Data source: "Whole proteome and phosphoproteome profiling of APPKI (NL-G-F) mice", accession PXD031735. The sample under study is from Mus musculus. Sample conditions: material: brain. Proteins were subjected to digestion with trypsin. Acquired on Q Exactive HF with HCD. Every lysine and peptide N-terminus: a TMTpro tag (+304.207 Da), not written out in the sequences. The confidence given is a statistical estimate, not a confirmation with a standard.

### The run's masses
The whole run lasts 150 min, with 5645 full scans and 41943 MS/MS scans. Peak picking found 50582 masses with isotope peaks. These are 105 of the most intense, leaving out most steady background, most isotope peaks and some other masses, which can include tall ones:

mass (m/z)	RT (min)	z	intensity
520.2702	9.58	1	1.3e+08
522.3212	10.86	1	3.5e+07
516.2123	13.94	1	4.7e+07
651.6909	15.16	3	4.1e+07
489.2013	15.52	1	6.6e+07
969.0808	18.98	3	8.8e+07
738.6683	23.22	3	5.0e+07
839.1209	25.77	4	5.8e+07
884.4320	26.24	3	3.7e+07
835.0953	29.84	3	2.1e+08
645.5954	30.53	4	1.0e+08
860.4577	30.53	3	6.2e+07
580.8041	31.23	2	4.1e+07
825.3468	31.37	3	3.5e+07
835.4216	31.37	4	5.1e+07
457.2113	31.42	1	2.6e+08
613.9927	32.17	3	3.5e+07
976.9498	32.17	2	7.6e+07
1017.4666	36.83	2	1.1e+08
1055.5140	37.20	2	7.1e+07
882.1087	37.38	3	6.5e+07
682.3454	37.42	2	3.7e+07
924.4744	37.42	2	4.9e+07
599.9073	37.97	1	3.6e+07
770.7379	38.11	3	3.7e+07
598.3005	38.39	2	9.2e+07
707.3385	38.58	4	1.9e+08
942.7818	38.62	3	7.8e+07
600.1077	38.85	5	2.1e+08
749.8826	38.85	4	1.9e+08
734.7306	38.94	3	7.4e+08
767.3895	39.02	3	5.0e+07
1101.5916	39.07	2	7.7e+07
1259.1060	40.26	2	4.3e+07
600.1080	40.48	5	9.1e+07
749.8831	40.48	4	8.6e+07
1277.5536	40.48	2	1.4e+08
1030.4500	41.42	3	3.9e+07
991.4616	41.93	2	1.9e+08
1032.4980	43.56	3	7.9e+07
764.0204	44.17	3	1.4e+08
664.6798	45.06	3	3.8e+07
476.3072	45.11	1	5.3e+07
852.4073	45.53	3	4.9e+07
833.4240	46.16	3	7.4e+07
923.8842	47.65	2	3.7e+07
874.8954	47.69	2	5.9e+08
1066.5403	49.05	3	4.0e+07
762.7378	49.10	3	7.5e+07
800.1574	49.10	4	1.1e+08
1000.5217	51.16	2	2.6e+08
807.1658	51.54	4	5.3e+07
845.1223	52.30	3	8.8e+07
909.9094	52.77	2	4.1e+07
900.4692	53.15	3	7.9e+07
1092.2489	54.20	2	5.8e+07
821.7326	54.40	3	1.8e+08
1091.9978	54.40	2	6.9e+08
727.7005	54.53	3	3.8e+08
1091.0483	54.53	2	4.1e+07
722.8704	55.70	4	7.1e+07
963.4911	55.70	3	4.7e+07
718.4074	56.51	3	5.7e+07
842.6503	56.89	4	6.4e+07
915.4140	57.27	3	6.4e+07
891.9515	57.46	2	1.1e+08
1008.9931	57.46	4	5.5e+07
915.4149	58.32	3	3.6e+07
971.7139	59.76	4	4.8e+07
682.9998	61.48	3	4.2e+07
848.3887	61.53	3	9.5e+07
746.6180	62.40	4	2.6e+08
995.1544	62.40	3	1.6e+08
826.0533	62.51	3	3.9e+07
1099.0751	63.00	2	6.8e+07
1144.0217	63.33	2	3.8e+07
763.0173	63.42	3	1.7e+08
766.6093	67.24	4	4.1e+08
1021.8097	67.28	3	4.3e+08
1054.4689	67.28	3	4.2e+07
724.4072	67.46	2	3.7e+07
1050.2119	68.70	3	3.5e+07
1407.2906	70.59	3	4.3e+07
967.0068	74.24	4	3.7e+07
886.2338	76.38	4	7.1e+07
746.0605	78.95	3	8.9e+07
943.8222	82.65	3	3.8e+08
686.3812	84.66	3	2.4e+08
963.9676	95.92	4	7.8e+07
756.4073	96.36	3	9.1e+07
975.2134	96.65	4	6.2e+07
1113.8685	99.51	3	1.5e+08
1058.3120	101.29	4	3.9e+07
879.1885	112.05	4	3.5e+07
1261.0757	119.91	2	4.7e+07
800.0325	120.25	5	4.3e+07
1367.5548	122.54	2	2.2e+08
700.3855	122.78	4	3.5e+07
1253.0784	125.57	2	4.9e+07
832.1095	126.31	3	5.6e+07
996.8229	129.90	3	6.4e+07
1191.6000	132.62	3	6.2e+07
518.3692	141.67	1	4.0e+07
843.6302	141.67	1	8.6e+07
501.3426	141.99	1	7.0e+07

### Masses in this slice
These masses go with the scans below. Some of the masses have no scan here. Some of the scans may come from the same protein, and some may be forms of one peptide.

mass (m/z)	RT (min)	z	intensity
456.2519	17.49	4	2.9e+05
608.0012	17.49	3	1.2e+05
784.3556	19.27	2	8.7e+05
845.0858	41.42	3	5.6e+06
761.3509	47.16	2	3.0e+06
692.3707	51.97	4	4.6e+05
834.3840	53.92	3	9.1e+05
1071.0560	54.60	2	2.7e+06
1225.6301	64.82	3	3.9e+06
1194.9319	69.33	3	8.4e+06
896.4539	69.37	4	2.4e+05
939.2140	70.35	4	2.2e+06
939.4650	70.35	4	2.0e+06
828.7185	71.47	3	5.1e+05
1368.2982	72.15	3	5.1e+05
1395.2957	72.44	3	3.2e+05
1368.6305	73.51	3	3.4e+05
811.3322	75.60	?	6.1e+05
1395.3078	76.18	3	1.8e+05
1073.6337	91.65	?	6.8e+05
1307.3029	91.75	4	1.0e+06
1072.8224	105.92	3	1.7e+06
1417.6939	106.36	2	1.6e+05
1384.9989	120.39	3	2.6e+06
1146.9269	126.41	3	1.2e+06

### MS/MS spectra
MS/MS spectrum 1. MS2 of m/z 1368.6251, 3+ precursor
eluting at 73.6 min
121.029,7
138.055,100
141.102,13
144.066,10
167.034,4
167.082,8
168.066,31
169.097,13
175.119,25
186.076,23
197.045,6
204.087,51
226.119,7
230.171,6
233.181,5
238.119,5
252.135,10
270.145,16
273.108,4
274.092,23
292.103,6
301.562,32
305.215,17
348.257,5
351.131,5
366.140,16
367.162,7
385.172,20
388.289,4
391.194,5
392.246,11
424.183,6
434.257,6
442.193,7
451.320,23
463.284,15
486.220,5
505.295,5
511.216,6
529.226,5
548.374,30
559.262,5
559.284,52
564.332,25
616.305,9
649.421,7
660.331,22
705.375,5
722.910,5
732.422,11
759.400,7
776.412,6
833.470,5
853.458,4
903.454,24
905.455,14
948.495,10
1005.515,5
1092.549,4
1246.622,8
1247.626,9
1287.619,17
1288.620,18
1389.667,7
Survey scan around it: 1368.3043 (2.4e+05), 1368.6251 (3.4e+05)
ID: SATPATDGSAT[Phospho]PATDGSVTPATDGSITPATDGSVTPATDR with an M+2 precursor
Estimated probability: 40%
Also possible: SATPATDGSATPATDGSVTPATDGSIT[Phospho]PATDGSVTPATDR with an M+2 precursor (prob. 20%); SATPATDGSATPATDGSVT[Phospho]PATDGSITPATDGSVTPATDR with an M+2 precursor (prob. 10%); SATPATDGSATPATDGSVTPATDGS[Phospho]ITPATDGSVTPATDR with an M+2 precursor (prob. 5%)
Localization is not certain.
Source protein: CaM kinase-like vesicle-associated protein (Camkv, Q3UHL1), if the peptide is right
Annotation, assuming the first: y5 at 559.284; b3 at 564.332; y1 at 175.119; y9 at 903.454; y6 at 660.331; internal PATD at 385.172; y13 isotope at 1288.620; intact tag at 305.215; y13 at 1287.619; internal ATP at 270.145; b2 at 463.284; b5 at 732.422; b1 at 392.246; internal ATP-H2O at 252.135; b7 at 948.495; b11-H3PO4 isotope at 1247.626; b11-H3PO4 at 1246.622; y7 at 759.400; internal PATDG at 442.193; y3 at 391.194; internal PATDGS at 529.226; b6 at 833.470; b8 at 1005.515; b9 at 1092.549

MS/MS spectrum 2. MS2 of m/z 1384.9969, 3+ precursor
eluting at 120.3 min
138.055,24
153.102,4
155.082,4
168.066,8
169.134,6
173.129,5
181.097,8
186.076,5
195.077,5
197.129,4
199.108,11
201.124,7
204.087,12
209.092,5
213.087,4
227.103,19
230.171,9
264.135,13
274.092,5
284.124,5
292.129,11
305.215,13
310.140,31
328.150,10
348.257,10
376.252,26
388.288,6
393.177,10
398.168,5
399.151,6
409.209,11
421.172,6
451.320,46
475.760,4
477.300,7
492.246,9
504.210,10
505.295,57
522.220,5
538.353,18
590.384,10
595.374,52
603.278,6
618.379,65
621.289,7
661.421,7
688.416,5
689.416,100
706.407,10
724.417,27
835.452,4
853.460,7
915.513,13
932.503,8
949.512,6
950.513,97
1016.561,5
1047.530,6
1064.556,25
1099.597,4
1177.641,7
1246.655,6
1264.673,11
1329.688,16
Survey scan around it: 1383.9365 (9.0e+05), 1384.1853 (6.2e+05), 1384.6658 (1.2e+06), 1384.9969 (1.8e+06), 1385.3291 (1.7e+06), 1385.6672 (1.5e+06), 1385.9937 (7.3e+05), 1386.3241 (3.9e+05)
ID: AELAPETTET[Phospho]PVET[Phospho]PETVQATDLSLNPEEGSK with an M+1 precursor
Estimated probability: 60%
Also possible: AELAPETTET[Phospho]PVETPETVQAT[Phospho]DLSLNPEEGSK with an M+1 precursor (prob. 15%); AELAPETTET[Phospho]PVETPET[Phospho]VQATDLSLNPEEGSK with an M+1 precursor (prob. 15%)
Localization is not certain.
Source protein: Proline-rich transmembrane protein 2 (Prrt2, E9PUL5)
Annotation, assuming the first: b4 at 689.416; y6 at 950.513; b3 at 618.379; b2 at 505.295; y3 at 595.374; y1 at 451.320; internal PET-H2O at 310.140; y4 at 724.417; b1 at 376.252; y7 at 1064.556; internal PE at 227.103; y2 at 538.353; b10-H3PO4 at 1329.688; intact tag at 305.215; b6 at 915.513; internal PE-CO at 199.108; y9 at 1264.673; a1 at 348.257; internal PET at 328.150; a3 at 590.384; y4-H2O at 706.407; y6-H2O at 932.503; y8 at 1177.641; a4 at 661.421; a2 at 477.300; internal TV at 201.124; y5 at 853.460; internal PV-CO at 169.134; y7-NH3 at 1047.530; b9 at 1246.655; b7 at 1016.561; internal PE-H2O at 209.092; internal TV-CO at 173.129; y6++ at 475.760; b8-H2O at 1099.597; internal PV at 197.129; y5-H2O at 835.452

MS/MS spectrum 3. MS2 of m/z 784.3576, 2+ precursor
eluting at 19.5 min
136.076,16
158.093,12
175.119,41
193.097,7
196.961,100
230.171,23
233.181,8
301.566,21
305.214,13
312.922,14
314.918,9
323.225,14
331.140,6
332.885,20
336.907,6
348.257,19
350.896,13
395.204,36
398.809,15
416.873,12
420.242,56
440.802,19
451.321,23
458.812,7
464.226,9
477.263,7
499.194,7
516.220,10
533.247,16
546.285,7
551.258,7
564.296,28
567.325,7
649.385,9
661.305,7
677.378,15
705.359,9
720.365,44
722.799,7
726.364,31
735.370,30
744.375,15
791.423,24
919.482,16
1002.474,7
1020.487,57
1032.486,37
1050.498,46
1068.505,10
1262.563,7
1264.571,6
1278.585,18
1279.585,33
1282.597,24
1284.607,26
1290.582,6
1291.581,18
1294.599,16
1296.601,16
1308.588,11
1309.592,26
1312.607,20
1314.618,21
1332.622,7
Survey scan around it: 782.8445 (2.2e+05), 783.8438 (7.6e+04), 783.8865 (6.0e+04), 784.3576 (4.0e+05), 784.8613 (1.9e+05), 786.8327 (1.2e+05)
ID: DGSLNQSS[Phospho]GYR
Estimated probability: 95%
Source protein: Tyrosine-protein kinase Fyn (Fyn, P39688)
Annotation: b1 at 420.242; y10-H3PO4 at 1050.498; y1 at 175.119; y3 at 395.204; precursor-H3PO4++ at 735.370; b3 at 564.296; b5 at 791.423; imm(Y) at 136.076; b6 at 919.482; b4 at 677.378; intact tag at 305.214; y1-NH3 at 158.093; y4-H3PO4 at 464.226; a4 at 649.385; b3-H2O at 546.285; b2 at 477.263; y5-H3PO4 at 551.258

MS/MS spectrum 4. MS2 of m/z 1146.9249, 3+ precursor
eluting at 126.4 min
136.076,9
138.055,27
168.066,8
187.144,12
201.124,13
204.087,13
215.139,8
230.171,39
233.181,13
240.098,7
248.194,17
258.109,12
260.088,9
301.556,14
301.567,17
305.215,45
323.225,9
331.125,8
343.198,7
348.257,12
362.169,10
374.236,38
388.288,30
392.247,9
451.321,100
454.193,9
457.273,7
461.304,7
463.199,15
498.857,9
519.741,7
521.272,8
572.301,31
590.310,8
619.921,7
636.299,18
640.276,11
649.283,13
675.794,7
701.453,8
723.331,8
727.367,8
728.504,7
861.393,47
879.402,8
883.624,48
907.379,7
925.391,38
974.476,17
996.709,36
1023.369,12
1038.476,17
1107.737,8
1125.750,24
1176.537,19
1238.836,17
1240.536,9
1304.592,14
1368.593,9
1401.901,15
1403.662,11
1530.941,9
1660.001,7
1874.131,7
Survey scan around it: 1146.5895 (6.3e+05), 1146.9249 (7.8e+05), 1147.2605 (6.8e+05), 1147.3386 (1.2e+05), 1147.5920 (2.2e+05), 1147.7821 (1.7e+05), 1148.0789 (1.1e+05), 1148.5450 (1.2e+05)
ID: S[Phospho]M[Oxidation]DSSDLSDGAVTLQEYLELKK with an M+1 precursor
Estimated probability: 90%
Source protein: ARF GTPase-activating protein GIT1 (Git1, Q68FF6)
Annotation: y1 at 451.321; y2 at 883.624; intact tag at 305.215; b6-H3PO4 at 925.391; y3 at 996.709; y4 at 1125.750; b3-H3PO4 at 636.299; b7-H3PO4 at 1038.476; y5 at 1238.836; y6 at 1401.901; b6 at 1023.369; b9-H3PO4 at 1240.536; imm(Y) at 136.076; y7 at 1530.941; b11-H3PO4 at 1368.593; internal SDG at 260.088; y3++ at 498.857; y6++ at 701.453; b4-H3PO4 at 723.331; b2-H3PO4 at 521.272; internal SDGA at 331.125; y4-H2O at 1107.737; internal TLQ at 343.198; y5++ at 619.921

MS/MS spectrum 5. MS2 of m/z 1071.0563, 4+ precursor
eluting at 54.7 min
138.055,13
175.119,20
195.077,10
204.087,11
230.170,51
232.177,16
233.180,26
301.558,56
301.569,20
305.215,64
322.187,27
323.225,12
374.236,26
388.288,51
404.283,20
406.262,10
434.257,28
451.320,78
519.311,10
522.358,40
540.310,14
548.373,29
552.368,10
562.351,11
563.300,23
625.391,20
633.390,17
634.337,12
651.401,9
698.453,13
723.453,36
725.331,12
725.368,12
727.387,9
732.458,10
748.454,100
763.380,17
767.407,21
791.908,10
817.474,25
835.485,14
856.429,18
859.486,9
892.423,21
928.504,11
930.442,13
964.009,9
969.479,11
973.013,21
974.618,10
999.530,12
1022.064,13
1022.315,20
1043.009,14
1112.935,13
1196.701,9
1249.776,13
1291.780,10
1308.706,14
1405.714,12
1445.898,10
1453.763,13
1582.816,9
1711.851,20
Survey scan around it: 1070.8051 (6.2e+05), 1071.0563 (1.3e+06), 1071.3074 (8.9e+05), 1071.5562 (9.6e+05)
ID: no peptide assigned

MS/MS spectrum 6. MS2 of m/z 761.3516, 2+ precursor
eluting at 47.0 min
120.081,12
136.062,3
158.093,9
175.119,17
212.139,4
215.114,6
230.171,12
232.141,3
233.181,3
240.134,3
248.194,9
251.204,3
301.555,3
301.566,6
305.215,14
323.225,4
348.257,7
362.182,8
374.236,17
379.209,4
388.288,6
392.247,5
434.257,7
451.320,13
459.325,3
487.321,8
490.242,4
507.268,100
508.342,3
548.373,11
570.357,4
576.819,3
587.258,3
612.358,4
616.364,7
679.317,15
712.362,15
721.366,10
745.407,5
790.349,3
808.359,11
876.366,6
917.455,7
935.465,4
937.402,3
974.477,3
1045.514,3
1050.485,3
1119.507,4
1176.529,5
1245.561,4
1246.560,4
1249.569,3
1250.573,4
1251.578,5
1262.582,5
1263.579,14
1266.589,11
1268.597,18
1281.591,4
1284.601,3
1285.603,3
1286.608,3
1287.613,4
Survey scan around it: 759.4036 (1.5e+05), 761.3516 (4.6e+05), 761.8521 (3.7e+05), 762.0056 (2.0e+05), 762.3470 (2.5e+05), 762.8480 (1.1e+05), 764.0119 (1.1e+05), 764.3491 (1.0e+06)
ID: S[Phospho]IEEGDGAFGR
Estimated probability: 99%
Source protein: GRB10-interacting GYF protein 1 (Gigyf1, Q99MR1)
Annotation: y5 at 507.268; y1 at 175.119; y7 at 679.317; precursor-H3PO4++ at 712.362; intact tag at 305.215; imm(F) at 120.081; y8 at 808.359; y1-NH3 at 158.093; y3-NH3 at 362.182; b2-H3PO4 at 487.321; b3-H3PO4 at 616.364; b6-H3PO4 at 917.455; y2-NH3 at 215.114; b4-H3PO4 at 745.407; y5-NH3 at 490.242; y3 at 379.209; y2 at 232.141; b8-H3PO4 at 1045.514; y9 at 937.402; b7-H3PO4 at 974.477; y10 at 1050.485; y8-H2O at 790.349

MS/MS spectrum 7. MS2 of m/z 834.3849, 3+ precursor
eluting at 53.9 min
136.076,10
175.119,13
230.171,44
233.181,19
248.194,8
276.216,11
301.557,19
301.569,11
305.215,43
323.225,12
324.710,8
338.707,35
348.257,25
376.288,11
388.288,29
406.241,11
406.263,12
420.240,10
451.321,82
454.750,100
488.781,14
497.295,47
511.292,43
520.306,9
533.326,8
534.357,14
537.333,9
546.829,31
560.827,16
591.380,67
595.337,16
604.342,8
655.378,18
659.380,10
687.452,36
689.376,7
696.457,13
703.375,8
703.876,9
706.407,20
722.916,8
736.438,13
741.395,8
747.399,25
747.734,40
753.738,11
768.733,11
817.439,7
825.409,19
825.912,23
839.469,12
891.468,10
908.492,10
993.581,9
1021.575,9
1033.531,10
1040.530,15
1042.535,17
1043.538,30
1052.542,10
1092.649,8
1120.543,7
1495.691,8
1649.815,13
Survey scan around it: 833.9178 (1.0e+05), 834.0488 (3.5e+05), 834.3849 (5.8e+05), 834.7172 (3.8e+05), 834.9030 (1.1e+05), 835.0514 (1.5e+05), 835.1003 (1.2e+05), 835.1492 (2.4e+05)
ID: TNRYS[Phospho]IVSS[Phospho]EEDGM[Oxidation]K with an M+1 precursor
Estimated probability: 70%
Also possible: TNRYS[Phospho]IVS[Phospho]SEEDGM[Oxidation]K with an M+1 precursor (prob. 10%)
Localization is not certain.
Source protein: Inward rectifier potassium channel 2 (Kcnj2, P35561), if the peptide is right
Annotation, assuming the first: b5-H3PO4++ at 454.750; y1 at 451.321; y3-CH4SO at 591.380; b6-H3PO4++ at 511.292; intact tag at 305.215; b3++ at 338.707; y4-CH4SO at 706.407; y3 at 655.378; b7-H3PO4++ at 560.827; y2-CH4SO at 534.357; b4 at 839.469; b1 at 406.263; b5-H3PO4 at 908.492; imm(Y) at 136.076; b3-NH3 at 659.380; b4++ at 420.240; b2 at 520.306; b6-H3PO4 at 1021.575; b8-H3PO4++ at 604.342

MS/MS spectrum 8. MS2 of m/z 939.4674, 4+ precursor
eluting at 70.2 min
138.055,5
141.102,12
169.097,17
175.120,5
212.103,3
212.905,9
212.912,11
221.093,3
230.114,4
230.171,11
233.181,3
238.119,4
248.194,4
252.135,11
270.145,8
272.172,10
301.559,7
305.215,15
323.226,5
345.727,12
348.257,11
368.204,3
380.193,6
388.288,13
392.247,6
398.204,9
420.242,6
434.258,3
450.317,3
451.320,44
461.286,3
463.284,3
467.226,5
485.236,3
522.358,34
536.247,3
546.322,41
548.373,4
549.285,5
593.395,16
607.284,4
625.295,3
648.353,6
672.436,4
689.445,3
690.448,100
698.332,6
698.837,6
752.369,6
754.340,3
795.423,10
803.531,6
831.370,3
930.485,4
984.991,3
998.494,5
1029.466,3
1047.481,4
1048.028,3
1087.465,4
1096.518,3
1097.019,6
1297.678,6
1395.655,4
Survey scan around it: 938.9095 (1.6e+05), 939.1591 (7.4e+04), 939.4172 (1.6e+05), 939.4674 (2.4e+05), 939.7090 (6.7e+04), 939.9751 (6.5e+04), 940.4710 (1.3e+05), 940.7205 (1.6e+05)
ID: SAT[Phospho]PATDGRAT[Phospho]PATEESTVPATQSSALPAAK with an M+2 precursor
Estimated probability: 85%
Source protein: CaM kinase-like vesicle-associated protein (Camkv, Q3UHL1)
Annotation: y4 at 690.448; y1 at 451.320; b3-H3PO4 at 546.322; y2 at 522.358; internal PA at 169.097; y3 at 593.395; intact tag at 305.215; y4++ at 345.727; internal PA-CO at 141.102; internal PAT-H2O at 252.135; internal PATQ at 398.204; internal PAT at 270.145; b1 at 392.247; b11-H3PO4++ isotope at 698.837; y5 at 803.531; b11-H3PO4++ at 698.332; internal TQ at 230.114; b7-H3PO4 at 930.485; y4-H2O at 672.436; b11-H3PO4 at 1395.655; internal PATQS at 485.236; b2 at 463.284; b13++ at 831.370; internal TQ-H2O at 212.103

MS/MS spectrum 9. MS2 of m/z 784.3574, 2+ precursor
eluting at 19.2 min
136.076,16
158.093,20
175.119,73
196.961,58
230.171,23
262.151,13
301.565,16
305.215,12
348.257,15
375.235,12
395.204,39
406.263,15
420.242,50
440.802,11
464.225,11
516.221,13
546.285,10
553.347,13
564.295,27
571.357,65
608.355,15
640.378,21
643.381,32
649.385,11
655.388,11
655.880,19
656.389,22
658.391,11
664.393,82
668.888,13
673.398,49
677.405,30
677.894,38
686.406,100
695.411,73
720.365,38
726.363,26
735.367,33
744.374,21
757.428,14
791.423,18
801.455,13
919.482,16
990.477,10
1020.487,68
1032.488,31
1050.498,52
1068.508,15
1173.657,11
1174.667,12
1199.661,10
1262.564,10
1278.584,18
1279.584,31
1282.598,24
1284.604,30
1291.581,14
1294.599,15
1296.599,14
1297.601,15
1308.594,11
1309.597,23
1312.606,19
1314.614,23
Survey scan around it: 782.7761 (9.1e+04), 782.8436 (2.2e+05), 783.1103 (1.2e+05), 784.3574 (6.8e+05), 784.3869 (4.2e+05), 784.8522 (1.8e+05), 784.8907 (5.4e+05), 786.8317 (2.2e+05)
The same precursor as scan 3 and at about the same time. Recurring here: that scan's b1, b3, b5, b6, y1 and y3.
ID: DGSLNQSS[Phospho]GYR
Estimated probability: 95%
Source protein: Tyrosine-protein kinase Fyn (Fyn, P39688)
Annotation: y1 at 175.119; y10-H3PO4 at 1050.498; b1 at 420.242; y3 at 395.204; precursor-H3PO4++ at 735.367; b3 at 564.295; y1-NH3 at 158.093; b5 at 791.423; b6 at 919.482; imm(Y) at 136.076; intact tag at 305.215; y4-H3PO4 at 464.225; b3-H2O at 546.285

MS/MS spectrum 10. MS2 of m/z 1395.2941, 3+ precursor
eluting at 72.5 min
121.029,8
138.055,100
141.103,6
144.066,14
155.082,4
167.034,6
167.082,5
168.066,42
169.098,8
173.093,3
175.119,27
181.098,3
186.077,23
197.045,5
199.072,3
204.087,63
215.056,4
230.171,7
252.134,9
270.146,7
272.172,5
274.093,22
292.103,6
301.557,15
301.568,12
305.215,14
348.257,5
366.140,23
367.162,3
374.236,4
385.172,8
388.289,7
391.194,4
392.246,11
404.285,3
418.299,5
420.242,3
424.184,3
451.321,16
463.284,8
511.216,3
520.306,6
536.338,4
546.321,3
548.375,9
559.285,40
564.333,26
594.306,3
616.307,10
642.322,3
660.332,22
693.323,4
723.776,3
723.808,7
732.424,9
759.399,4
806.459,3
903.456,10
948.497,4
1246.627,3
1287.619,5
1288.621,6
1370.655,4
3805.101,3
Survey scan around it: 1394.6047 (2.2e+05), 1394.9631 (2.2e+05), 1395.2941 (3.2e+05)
ID: SATPATDGSAT[Phospho]PATDGSVTPATDGSIT[Phospho]PATDGSVTPATDR with an M+2 precursor
Estimated probability: 40%
Also possible: SATPATDGS[Phospho]ATPATDGSVTPATDGSIT[Phospho]PATDGSVTPATDR with an M+2 precursor (prob. 15%); SATPATDGSATPATDGSVT[Phospho]PATDGSIT[Phospho]PATDGSVTPATDR with an M+2 precursor (prob. 15%)
Localization is not certain.
Source protein: CaM kinase-like vesicle-associated protein (Camkv, Q3UHL1), if the peptide is right
Annotation, assuming the first: y5 at 559.285; y1 at 175.119; b3 at 564.333; y6 at 660.332; intact tag at 305.215; b1 at 392.246; y9 at 903.456; b5 at 732.424; internal ATP-H2O at 252.134; internal PATD at 385.172; b2 at 463.284; internal ATP at 270.146; y13 isotope at 1288.621; y13 at 1287.619; y3 at 391.194; a3 at 536.338; y14-H3PO4 at 1370.655; y7 at 759.399; b7 at 948.497; b3-H2O at 546.321; b11-H3PO4 at 1246.627; y6-H2O at 642.322

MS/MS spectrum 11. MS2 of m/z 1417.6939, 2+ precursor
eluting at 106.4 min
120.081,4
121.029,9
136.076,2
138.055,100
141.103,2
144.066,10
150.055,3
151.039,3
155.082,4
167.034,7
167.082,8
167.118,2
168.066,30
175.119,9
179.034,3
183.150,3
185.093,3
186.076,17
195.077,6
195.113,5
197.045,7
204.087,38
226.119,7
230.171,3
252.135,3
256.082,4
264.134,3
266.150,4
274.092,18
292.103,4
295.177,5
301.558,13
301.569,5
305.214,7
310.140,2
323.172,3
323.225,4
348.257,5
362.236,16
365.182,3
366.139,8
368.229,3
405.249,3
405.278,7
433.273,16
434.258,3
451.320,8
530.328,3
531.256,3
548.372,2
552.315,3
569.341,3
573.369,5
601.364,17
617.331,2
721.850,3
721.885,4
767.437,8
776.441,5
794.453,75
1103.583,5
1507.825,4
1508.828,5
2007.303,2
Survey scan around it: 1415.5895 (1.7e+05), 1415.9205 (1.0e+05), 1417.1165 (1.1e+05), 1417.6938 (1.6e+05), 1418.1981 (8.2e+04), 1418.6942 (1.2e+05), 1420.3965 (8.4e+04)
ID: GAPAPS[Phospho]PPTS[Phospho]PPPLPPDPQPSPLR
Estimated probability: 70%
Also possible: GAPAPS[Phospho]PPT[Phospho]SPPPLPPDPQPSPLR (prob. 15%)
Localization is not certain.
Source protein: IQ motif and SEC7 domain-containing protein 3 (Iqsec3, Q3TES0)
Annotation, assuming the first: y7 at 794.453; b4 at 601.364; b2 at 433.273; b1 at 362.236; y1 at 175.119; b6-H3PO4 at 767.437; intact tag at 305.214; a2 at 405.278; y14 isotope at 1508.828; a4 at 573.369; y7-H2O at 776.441; y10 at 1103.583; y14 at 1507.825; internal PAP at 266.150; y3-NH3 at 368.229; internal PQP at 323.172; internal PPPL at 405.249; y5 at 569.341; b3 at 530.328; y5-NH3 at 552.315; internal PPD at 310.140; internal PPLPPD at 617.331

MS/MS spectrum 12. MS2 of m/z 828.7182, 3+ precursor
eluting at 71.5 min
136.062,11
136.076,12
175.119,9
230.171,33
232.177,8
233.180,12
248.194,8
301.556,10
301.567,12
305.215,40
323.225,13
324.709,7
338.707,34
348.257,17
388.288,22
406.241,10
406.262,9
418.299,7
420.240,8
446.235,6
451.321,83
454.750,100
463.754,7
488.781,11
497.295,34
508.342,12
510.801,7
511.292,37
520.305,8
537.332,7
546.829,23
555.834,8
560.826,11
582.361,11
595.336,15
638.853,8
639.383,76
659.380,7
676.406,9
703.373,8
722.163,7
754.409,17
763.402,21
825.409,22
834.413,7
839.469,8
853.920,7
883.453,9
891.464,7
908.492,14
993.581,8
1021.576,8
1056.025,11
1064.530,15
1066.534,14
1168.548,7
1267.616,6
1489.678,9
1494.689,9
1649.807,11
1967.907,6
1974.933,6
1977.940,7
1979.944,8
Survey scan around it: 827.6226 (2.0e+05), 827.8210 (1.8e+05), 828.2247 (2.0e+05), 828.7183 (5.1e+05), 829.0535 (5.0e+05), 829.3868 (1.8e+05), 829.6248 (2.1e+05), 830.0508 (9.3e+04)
ID: TNRYS[Phospho]IVS[Phospho]SEEDGMK
Estimated probability: 55%
Also possible: TNRYS[Phospho]IVSS[Phospho]EEDGMK (prob. 45%)
Localization is not certain.
Source protein: Inward rectifier potassium channel 2 (Kcnj2, P35561)
Annotation, assuming the first: b5-H3PO4++ at 454.750; y1 at 451.321; y3 at 639.383; intact tag at 305.215; b6-H3PO4++ at 511.292; b3++ at 338.707; y4 at 754.409; b5-H3PO4 at 908.492; imm(Y) at 136.076; y2 at 582.361; b7-H3PO4++ at 560.826; b1 at 406.262; y5 at 883.453; b3 at 676.406; b4++ at 420.240; b6-H3PO4 at 1021.576; b4 at 839.469; b2 at 520.305; b3-NH3 at 659.380; y8-H3PO4 at 1168.548; y9-H3PO4 at 1267.616

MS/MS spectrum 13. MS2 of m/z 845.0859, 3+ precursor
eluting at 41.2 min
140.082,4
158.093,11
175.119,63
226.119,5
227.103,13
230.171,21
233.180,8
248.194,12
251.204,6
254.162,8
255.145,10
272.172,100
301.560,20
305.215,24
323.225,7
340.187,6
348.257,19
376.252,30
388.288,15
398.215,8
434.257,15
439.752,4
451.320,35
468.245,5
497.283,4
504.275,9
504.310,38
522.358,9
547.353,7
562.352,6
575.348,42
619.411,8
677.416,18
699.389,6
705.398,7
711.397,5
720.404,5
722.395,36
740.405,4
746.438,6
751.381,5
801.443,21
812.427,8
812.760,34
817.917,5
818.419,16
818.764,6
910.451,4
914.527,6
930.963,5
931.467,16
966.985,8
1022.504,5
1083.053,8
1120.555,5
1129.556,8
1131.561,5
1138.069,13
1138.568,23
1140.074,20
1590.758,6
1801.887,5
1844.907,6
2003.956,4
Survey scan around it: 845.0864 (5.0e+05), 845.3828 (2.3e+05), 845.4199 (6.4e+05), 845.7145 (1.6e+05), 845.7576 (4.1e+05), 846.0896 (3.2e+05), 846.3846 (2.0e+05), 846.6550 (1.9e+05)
ID: AQAPELQQEEERPGAVGS[Phospho]PR
Estimated probability: 99%
Source protein: IQ motif and SEC7 domain-containing protein 3 (Iqsec3, Q3TES0)
Annotation: y2 at 272.172; y1 at 175.119; b3 at 575.348; b2 at 504.310; y8-H3PO4 at 722.395; b1 at 376.252; intact tag at 305.215; b5 at 801.443; a1 at 348.257; internal PE at 227.103; y1-NH3 at 158.093; y2-NH3 at 255.145; y10-H3PO4++ at 504.275; y4-H3PO4 at 398.215; precursor-H3PO4+++ at 812.427; y2-H2O at 254.162; a3 at 547.353; internal PEL at 340.187; b6 at 914.527; y15-H3PO4++ at 817.917; y17-H3PO4++ at 930.963; internal PELQ at 468.245; internal PGA at 226.119; y9-H3PO4++ at 439.752; y5-H3PO4 at 497.283

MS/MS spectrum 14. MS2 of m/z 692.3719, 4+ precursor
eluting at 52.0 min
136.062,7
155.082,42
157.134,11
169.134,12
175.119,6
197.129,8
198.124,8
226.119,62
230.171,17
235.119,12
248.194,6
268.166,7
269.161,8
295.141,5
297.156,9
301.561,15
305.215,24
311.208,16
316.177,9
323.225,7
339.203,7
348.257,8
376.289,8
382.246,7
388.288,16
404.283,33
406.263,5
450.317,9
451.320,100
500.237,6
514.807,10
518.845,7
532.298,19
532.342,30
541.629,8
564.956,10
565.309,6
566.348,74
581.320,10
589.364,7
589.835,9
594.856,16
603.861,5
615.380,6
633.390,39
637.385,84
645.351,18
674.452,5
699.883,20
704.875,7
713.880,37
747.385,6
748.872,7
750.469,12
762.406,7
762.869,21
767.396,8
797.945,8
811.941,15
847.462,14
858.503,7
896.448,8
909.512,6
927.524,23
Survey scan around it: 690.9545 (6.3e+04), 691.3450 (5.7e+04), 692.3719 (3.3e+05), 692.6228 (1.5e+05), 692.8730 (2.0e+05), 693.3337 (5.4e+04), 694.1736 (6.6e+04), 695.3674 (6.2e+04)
ID: VQTPQS[Phospho]PHQHPVAPGAIADK
Estimated probability: 99%
Source protein: IQ motif and SEC7 domain-containing protein 3 (Iqsec3, Q3TES0)
Annotation: y1 at 451.320; y3 at 637.385; y2 at 566.348; internal PQ at 226.119; internal PG at 155.082; b3 at 633.390; b10-H3PO4++ at 713.880; b1 at 404.283; b2 at 532.342; intact tag at 305.215; b6-H3PO4 at 927.524; b10++ at 762.869; b9-H3PO4++ at 645.351; b12-H3PO4++ at 811.941; b13-H3PO4++ at 847.462; internal PV-CO at 169.134; y4 at 750.469; internal PH at 235.119; y8-H2O++ at 514.807; internal APGA at 297.156; internal PV at 197.129; a1 at 376.289; internal PQ-CO at 198.124; b13++ at 896.448; b11-H3PO4++ at 762.406; internal PVA at 268.166; internal PGAI at 339.203; b5 at 858.503; internal PHQH at 500.237; b3-H2O at 615.380

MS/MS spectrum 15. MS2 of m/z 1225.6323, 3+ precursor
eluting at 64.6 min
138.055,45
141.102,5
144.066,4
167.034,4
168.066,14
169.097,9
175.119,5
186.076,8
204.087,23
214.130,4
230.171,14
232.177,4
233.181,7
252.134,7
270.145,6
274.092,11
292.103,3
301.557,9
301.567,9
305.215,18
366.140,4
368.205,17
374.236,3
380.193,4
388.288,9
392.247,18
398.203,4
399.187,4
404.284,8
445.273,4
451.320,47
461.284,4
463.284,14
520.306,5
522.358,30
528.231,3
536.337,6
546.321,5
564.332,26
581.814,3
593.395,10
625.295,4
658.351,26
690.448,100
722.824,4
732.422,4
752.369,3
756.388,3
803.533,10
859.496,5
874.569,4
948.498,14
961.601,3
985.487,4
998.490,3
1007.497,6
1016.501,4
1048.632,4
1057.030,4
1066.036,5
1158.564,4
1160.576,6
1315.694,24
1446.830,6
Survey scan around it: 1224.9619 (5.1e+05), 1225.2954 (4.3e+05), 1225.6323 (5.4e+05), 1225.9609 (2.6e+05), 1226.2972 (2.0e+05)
ID: SATPATDGRAT[Phospho]PATEESTVPATQSSALPAAK with an M+2 precursor
Estimated probability: 85%
Source protein: CaM kinase-like vesicle-associated protein (Camkv, Q3UHL1)
Annotation: y4 at 690.448; y1 at 451.320; y2 at 522.358; b3 at 564.332; b11-H3PO4++ at 658.351; b11-H3PO4 at 1315.694; b1 at 392.247; intact tag at 305.215; b7 at 948.498; b2 at 463.284; y5 at 803.533; y3 at 593.395; internal PA at 169.097; internal ATP-H2O at 252.134; a3 at 536.337; internal ATP at 270.145; b3-H2O at 546.321; internal PA-CO at 141.102; internal PATQ at 398.203; b2-H2O at 445.273; b5 at 732.422; y6 at 874.569; internal GR at 214.130; internal PATE at 399.187; y8 at 1048.632; y7 at 961.601; internal PATEE at 528.231

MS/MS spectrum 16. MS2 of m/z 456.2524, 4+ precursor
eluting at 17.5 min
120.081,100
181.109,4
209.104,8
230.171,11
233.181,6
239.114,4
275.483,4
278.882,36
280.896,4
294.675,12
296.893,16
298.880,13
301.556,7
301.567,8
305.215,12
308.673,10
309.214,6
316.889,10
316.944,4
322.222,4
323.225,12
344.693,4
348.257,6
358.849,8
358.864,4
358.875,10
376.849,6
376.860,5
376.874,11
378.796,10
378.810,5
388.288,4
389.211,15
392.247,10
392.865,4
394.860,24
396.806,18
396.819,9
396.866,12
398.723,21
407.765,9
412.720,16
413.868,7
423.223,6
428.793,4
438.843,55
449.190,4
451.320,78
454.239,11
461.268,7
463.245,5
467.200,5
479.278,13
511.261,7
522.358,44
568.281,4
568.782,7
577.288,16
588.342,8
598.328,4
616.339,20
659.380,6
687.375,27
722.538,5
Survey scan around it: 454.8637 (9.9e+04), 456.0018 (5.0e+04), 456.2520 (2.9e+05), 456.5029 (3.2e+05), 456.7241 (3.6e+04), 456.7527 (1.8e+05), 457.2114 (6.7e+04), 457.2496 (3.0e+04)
ID: SSHAHTNNFAK
Estimated probability: 99%
Source protein: Disintegrin and metalloproteinase domain-containing protein 23 (Adam23, Q9R1V7)
Annotation: imm(F) at 120.081; y1 at 451.320; y2 at 522.358; b4 at 687.375; b3 at 616.339; b5++ at 412.720; b8++ at 577.288; b2 at 479.278; intact tag at 305.215; b6-H2O++ at 454.239; b3++ at 308.673; b1 at 392.247; internal HA at 209.104; a3 at 588.342; b7-H2O++ at 511.261; b2-H2O at 461.268; a4 at 659.380; internal HTNN at 467.200; b6++ at 463.245; internal HA-CO at 181.109; internal HT at 239.114; b8-H2O++ at 568.281; b5+++ at 275.483; b3-H2O at 598.328

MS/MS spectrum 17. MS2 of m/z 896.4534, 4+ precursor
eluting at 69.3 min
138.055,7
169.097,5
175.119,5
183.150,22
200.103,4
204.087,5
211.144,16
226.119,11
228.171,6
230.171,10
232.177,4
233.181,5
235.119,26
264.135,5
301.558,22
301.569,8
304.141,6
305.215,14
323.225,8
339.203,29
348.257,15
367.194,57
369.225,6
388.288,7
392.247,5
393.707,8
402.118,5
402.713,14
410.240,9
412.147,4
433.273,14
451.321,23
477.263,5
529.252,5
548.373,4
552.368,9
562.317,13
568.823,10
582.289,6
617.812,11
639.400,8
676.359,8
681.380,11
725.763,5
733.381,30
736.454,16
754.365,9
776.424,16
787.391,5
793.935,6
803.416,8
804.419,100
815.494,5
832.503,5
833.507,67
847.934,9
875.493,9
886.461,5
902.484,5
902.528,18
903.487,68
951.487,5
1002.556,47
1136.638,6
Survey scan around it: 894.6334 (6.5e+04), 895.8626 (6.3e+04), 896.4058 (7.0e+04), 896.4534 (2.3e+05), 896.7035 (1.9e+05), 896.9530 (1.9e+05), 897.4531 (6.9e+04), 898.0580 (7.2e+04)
ID: QENGAVVPLQAGDGEEGPAPQPHS[Phospho]PPSTK
Estimated probability: 99%
Source protein: Proline-rich transmembrane protein 2 (Prrt2, E9PUL5)
Annotation: b5 at 804.419; b6 at 903.487; y5 at 833.507; b7 at 1002.556; b4 at 733.381; internal PLQ at 339.203; internal PH at 235.119; y1 at 451.321; internal PL-CO at 183.150; y6-H3PO4 at 902.528; internal PL at 211.144; a5 at 776.424; y4 at 736.454; intact tag at 305.215; b1 at 433.273; b2 at 562.317; internal PQ at 226.119; y8++ at 617.812; y10-H3PO4++ at 681.380; y8-H3PO4++ at 568.823; internal PLQA at 410.240; a6 at 875.493; y2 at 552.368; y3 at 639.400; b3 at 676.359; internal PLQAGD at 582.289; y13-H3PO4++ at 793.935; y8-H3PO4 at 1136.638; y16-H3PO4++ at 951.487; b6-NH3 at 886.461; internal PA at 169.097; y5-H2O at 815.494; internal PHS[Phospho] at 402.118; b5-NH3 at 787.391; internal QA at 200.103

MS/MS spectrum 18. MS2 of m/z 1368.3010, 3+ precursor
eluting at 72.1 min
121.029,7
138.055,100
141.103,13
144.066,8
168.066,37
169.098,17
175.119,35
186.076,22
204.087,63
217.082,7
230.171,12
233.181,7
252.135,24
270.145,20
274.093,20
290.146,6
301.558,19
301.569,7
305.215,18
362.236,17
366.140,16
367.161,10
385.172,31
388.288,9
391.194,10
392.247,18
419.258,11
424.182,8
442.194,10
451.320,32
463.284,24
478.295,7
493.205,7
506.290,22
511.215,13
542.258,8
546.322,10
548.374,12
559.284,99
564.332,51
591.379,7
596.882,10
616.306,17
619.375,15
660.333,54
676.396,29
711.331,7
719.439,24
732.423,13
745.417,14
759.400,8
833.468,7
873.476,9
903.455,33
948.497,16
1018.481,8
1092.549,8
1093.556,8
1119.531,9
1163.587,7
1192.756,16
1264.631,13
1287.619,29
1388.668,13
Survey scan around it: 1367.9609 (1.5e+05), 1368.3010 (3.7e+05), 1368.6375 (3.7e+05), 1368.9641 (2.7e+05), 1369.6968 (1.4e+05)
ID: SATPATDGSATPATDGSVT[Phospho]PATDGSITPATDGSVTPATDR with an M+1 precursor
Estimated probability: 40%
Also possible: SATPATDGSATPATDGSVTPATDGS[Phospho]ITPATDGSVTPATDR with an M+1 precursor (prob. 15%); SATPATDGSATPATDGS[Phospho]VTPATDGSITPATDGSVTPATDR with an M+1 precursor (prob. 15%); SATPATDGSATPATDGSVTPAT[Phospho]DGSITPATDGSVTPATDR with an M+1 precursor (prob. 10%)
Localization is not certain.
Source protein: CaM kinase-like vesicle-associated protein (Camkv, Q3UHL1), if the peptide is right
Annotation, assuming the first: y5 at 559.284; y6 at 660.333; b3 at 564.332; y1 at 175.119; y9 at 903.455; internal PATD at 385.172; y13 at 1287.619; internal ATP-H2O at 252.135; b2 at 463.284; internal ATP at 270.145; b1 at 392.247; intact tag at 305.215; b7 at 948.497; y14 at 1388.668; b5 at 732.423; b11 at 1264.631; internal PATDG at 442.194; y3 at 391.194; b3-H2O at 546.322; y11 at 1119.531; y7 at 759.400; y10 at 1018.481; b9 isotope at 1093.556; b9 at 1092.549; y5-NH3 at 542.258; b6 at 833.468; b10 at 1163.587; y2 at 290.146

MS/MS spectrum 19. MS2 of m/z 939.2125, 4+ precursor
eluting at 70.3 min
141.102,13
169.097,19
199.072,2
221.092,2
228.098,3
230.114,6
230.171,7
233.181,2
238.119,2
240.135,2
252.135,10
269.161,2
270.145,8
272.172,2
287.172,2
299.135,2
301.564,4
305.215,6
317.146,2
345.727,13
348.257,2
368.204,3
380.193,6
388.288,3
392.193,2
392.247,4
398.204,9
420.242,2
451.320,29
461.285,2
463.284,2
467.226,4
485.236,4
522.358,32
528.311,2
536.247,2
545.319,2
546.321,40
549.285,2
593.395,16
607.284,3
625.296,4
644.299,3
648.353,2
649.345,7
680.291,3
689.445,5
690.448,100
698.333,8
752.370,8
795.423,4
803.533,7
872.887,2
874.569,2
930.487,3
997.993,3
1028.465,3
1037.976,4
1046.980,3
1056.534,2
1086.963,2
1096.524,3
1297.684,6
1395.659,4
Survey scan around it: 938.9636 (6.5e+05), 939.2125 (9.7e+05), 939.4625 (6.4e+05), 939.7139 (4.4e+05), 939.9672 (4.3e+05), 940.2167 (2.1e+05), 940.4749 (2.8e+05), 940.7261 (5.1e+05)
ID: SAT[Phospho]PATDGRAT[Phospho]PATEESTVPATQSSALPAAK with an M+1 precursor
Estimated probability: 80%
Also possible: SAT[Phospho]PATDGRAT[Phospho]PATEESTVPATQ[Deamidated]SSALPAAK (prob. 5%)
Either deamidation, or the instrument picked a heavier isotope.
Source protein: CaM kinase-like vesicle-associated protein (Camkv, Q3UHL1)
Annotation, assuming the first: y4 at 690.448; b3-H3PO4 at 546.321; y2 at 522.358; y1 at 451.320; internal PA at 169.097; y3 at 593.395; internal PA-CO at 141.102; y4++ at 345.727; internal PAT-H2O at 252.135; internal PATQ at 398.204; b11-H3PO4++ at 698.333; internal PAT at 270.145; y5 at 803.533; intact tag at 305.215; internal TQ at 230.114; b11-H3PO4 at 1395.659; b1 at 392.247; internal PATQS at 485.236; b7-H3PO4 at 930.487; b3 at 644.299; b7 at 1028.465; internal TQS at 317.146; b2 at 463.284; internal PAA at 240.135; b14-H2O++ at 872.887; y6 at 874.569; internal TQS-H2O at 299.135

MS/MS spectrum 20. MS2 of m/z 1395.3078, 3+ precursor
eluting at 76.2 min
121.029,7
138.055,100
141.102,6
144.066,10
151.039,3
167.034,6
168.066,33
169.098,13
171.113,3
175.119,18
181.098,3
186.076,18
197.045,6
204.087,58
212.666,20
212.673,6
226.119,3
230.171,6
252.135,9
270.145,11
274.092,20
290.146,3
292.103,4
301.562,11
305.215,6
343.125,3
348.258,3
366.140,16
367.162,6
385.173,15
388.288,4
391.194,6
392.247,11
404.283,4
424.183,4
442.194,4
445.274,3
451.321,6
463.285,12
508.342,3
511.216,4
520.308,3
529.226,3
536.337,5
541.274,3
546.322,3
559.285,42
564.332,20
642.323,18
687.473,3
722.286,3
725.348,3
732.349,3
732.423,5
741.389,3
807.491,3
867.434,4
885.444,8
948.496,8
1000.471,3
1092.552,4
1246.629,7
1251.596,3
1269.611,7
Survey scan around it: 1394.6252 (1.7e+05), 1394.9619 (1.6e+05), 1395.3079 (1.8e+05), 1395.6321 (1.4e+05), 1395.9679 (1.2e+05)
ID: SATPATDGSAT[Phospho]PATDGSVTPATDGSITPATDGSVT[Phospho]PATDR with an M+2 precursor
Estimated probability: 50%
Also possible: SATPATDGSATPATDGSVTPATDGSIT[Phospho]PATDGSVT[Phospho]PATDR with an M+2 precursor (prob. 15%); SATPATDGSATPATDGSVT[Phospho]PATDGSITPATDGSVT[Phospho]PATDR with an M+2 precursor (prob. 10%)
Localization is not certain.
Source protein: CaM kinase-like vesicle-associated protein (Camkv, Q3UHL1), if the peptide is right
Annotation, assuming the first: y5 at 559.285; b3 at 564.332; y1 at 175.119; y6-H3PO4 at 642.323; internal PATD at 385.173; b2 at 463.285; internal ATP at 270.145; b1 at 392.247; internal ATP-H2O at 252.135; y9-H3PO4 at 885.444; b7 at 948.496; b11-H3PO4 at 1246.629; y13-H3PO4 at 1269.611; y3 at 391.194; intact tag at 305.215; b5 at 732.423; a3 at 536.337; b9 at 1092.552; internal PATDG at 442.194; y5-H2O at 541.274; b3-H2O at 546.322; y7-H3PO4 at 741.389; y2 at 290.146; y10-H3PO4 at 1000.471; b2-H2O at 445.274; y6-H2O at 722.286; internal PATDGS at 529.226

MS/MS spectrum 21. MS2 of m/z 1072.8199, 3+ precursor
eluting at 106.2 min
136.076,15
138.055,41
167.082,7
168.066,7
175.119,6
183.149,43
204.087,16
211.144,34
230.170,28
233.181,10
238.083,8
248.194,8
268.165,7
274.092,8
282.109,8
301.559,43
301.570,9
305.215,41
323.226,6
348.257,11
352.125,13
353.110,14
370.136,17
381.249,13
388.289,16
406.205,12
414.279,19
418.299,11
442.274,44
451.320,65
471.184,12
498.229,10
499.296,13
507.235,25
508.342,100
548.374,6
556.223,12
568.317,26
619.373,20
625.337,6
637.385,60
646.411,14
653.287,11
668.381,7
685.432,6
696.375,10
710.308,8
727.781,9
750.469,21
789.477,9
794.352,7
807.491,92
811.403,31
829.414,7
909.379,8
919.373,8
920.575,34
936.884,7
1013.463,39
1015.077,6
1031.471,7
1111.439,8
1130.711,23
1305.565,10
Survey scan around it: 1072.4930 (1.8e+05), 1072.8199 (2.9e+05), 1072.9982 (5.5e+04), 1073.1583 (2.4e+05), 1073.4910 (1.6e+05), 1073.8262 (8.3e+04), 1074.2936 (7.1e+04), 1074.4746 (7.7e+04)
ID: HGS[Phospho]GADSDYENTQS[Phospho]GDPLLGLEGK with an M+1 precursor
Estimated probability: 55%
Also possible: HGS[Phospho]GADSDYENT[Phospho]QSGDPLLGLEGK with an M+1 precursor (prob. 40%)
Localization is not certain.
Source protein: ARF GTPase-activating protein GIT1 (Git1, Q68FF6)
Annotation, assuming the first: y2 at 508.342; y5 at 807.491; y1 at 451.320; y3 at 637.385; b1 at 442.274; internal PL-CO at 183.149; intact tag at 305.215; b8-H3PO4 at 1013.463; internal PL at 211.144; y6 at 920.575; b6-H3PO4 at 811.403; b3-H3PO4 at 568.317; b8-H3PO4++ at 507.235; y8 at 1130.711; y4 at 750.469; y3-H2O at 619.373; a1 at 414.279; imm(Y) at 136.076; b2 at 499.296; internal PLLG at 381.249; b8++ at 556.223; b6-H3PO4++ at 406.205; b10-H3PO4++ at 653.287; b5-H3PO4 at 696.375; b10-H3PO4 at 1305.565; y5-H2O at 789.477; b8 at 1111.439; b6 at 909.379; b11-H3PO4++ at 710.308; b5 at 794.352; b4-H3PO4 at 625.337

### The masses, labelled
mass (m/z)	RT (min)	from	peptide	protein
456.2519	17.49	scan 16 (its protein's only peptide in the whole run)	SSHAHTNNFAK	Adam23 (rests on one peptide)
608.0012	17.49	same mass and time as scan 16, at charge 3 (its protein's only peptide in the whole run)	SSHAHTNNFAK	Adam23 (rests on one peptide)
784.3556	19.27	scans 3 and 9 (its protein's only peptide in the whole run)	DGSLNQSS[Phospho]GYR	Fyn (rests on one peptide)
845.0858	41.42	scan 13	AQAPELQQEEERPGAVGS[Phospho]PR	Iqsec3
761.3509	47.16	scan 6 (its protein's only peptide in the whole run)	S[Phospho]IEEGDGAFGR	Gigyf1 (rests on one peptide)
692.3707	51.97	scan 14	VQTPQS[Phospho]PHQHPVAPGAIADK	Iqsec3
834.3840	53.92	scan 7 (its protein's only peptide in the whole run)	TNRYS[Phospho]IVSS[Phospho]EEDGM[Oxidation]K with an M+1 precursor (uncertain)	Kcnj2, if the peptide is right (rests on one peptide)
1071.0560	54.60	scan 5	not assigned	-
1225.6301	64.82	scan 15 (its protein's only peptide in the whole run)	SATPATDGRAT[Phospho]PATEESTVPATQSSALPAAK with an M+2 precursor	Camkv (rests on one peptide)
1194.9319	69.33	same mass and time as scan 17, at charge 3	QENGAVVPLQAGDGEEGPAPQPHS[Phospho]PPSTK	Prrt2
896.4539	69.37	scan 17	QENGAVVPLQAGDGEEGPAPQPHS[Phospho]PPSTK	Prrt2
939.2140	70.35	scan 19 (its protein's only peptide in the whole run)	SAT[Phospho]PATDGRAT[Phospho]PATEESTVPATQSSALPAAK with an M+1 precursor (uncertain)	Camkv (rests on one peptide)
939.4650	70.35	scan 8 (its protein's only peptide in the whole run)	SAT[Phospho]PATDGRAT[Phospho]PATEESTVPATQSSALPAAK with an M+2 precursor	Camkv (rests on one peptide)
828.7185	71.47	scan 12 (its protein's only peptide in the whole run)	TNRYS[Phospho]IVS[Phospho]SEEDGMK (site uncertain)	Kcnj2 (rests on one peptide)
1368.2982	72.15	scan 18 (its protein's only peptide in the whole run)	SATPATDGSATPATDGSVT[Phospho]PATDGSITPATDGSVTPATDR with an M+1 precursor (only a guess)	Camkv, if the peptide is right (rests on one peptide)
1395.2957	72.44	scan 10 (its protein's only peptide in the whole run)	SATPATDGSAT[Phospho]PATDGSVTPATDGSIT[Phospho]PATDGSVTPATDR with an M+2 precursor (only a guess)	Camkv, if the peptide is right (rests on one peptide)
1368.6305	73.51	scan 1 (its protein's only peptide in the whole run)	SATPATDGSAT[Phospho]PATDGSVTPATDGSITPATDGSVTPATDR with an M+2 precursor (only a guess)	Camkv, if the peptide is right (rests on one peptide)
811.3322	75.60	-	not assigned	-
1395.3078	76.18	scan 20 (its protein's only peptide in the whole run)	SATPATDGSAT[Phospho]PATDGSVTPATDGSITPATDGSVT[Phospho]PATDR with an M+2 precursor (only a guess)	Camkv, if the peptide is right (rests on one peptide)
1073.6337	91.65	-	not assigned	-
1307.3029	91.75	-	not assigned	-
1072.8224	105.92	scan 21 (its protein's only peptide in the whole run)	HGS[Phospho]GADSDYENTQS[Phospho]GDPLLGLEGK with an M+1 precursor (site uncertain)	Git1 (rests on one peptide)
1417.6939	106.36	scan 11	GAPAPS[Phospho]PPTS[Phospho]PPPLPPDPQPSPLR (site uncertain)	Iqsec3
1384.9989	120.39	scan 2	AELAPETTET[Phospho]PVET[Phospho]PETVQATDLSLNPEEGSK with an M+1 precursor (site uncertain)	Prrt2
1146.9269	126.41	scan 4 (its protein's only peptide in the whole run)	S[Phospho]M[Oxidation]DSSDLSDGAVTLQEYLELKK with an M+1 precursor	Git1 (rests on one peptide)

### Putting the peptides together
- Scans 2 and 17: 2 peptides of Proline-rich transmembrane protein 2 (Prrt2, E9PUL5). These scans cover residues 65-96 and 185-213 of its 346 residues.
- Scans 4 and 21: 2 peptides of ARF GTPase-activating protein GIT1 (Git1, Q68FF6). These scans cover residues 419-440 and 599-622 of its 770 residues.
- Scans 11, 13 and 14: 3 peptides of IQ motif and SEC7 domain-containing protein 3 (Iqsec3, Q3TES0). These scans cover residues 127-146, 239-258 and 1063-1086 of its 1195 residues.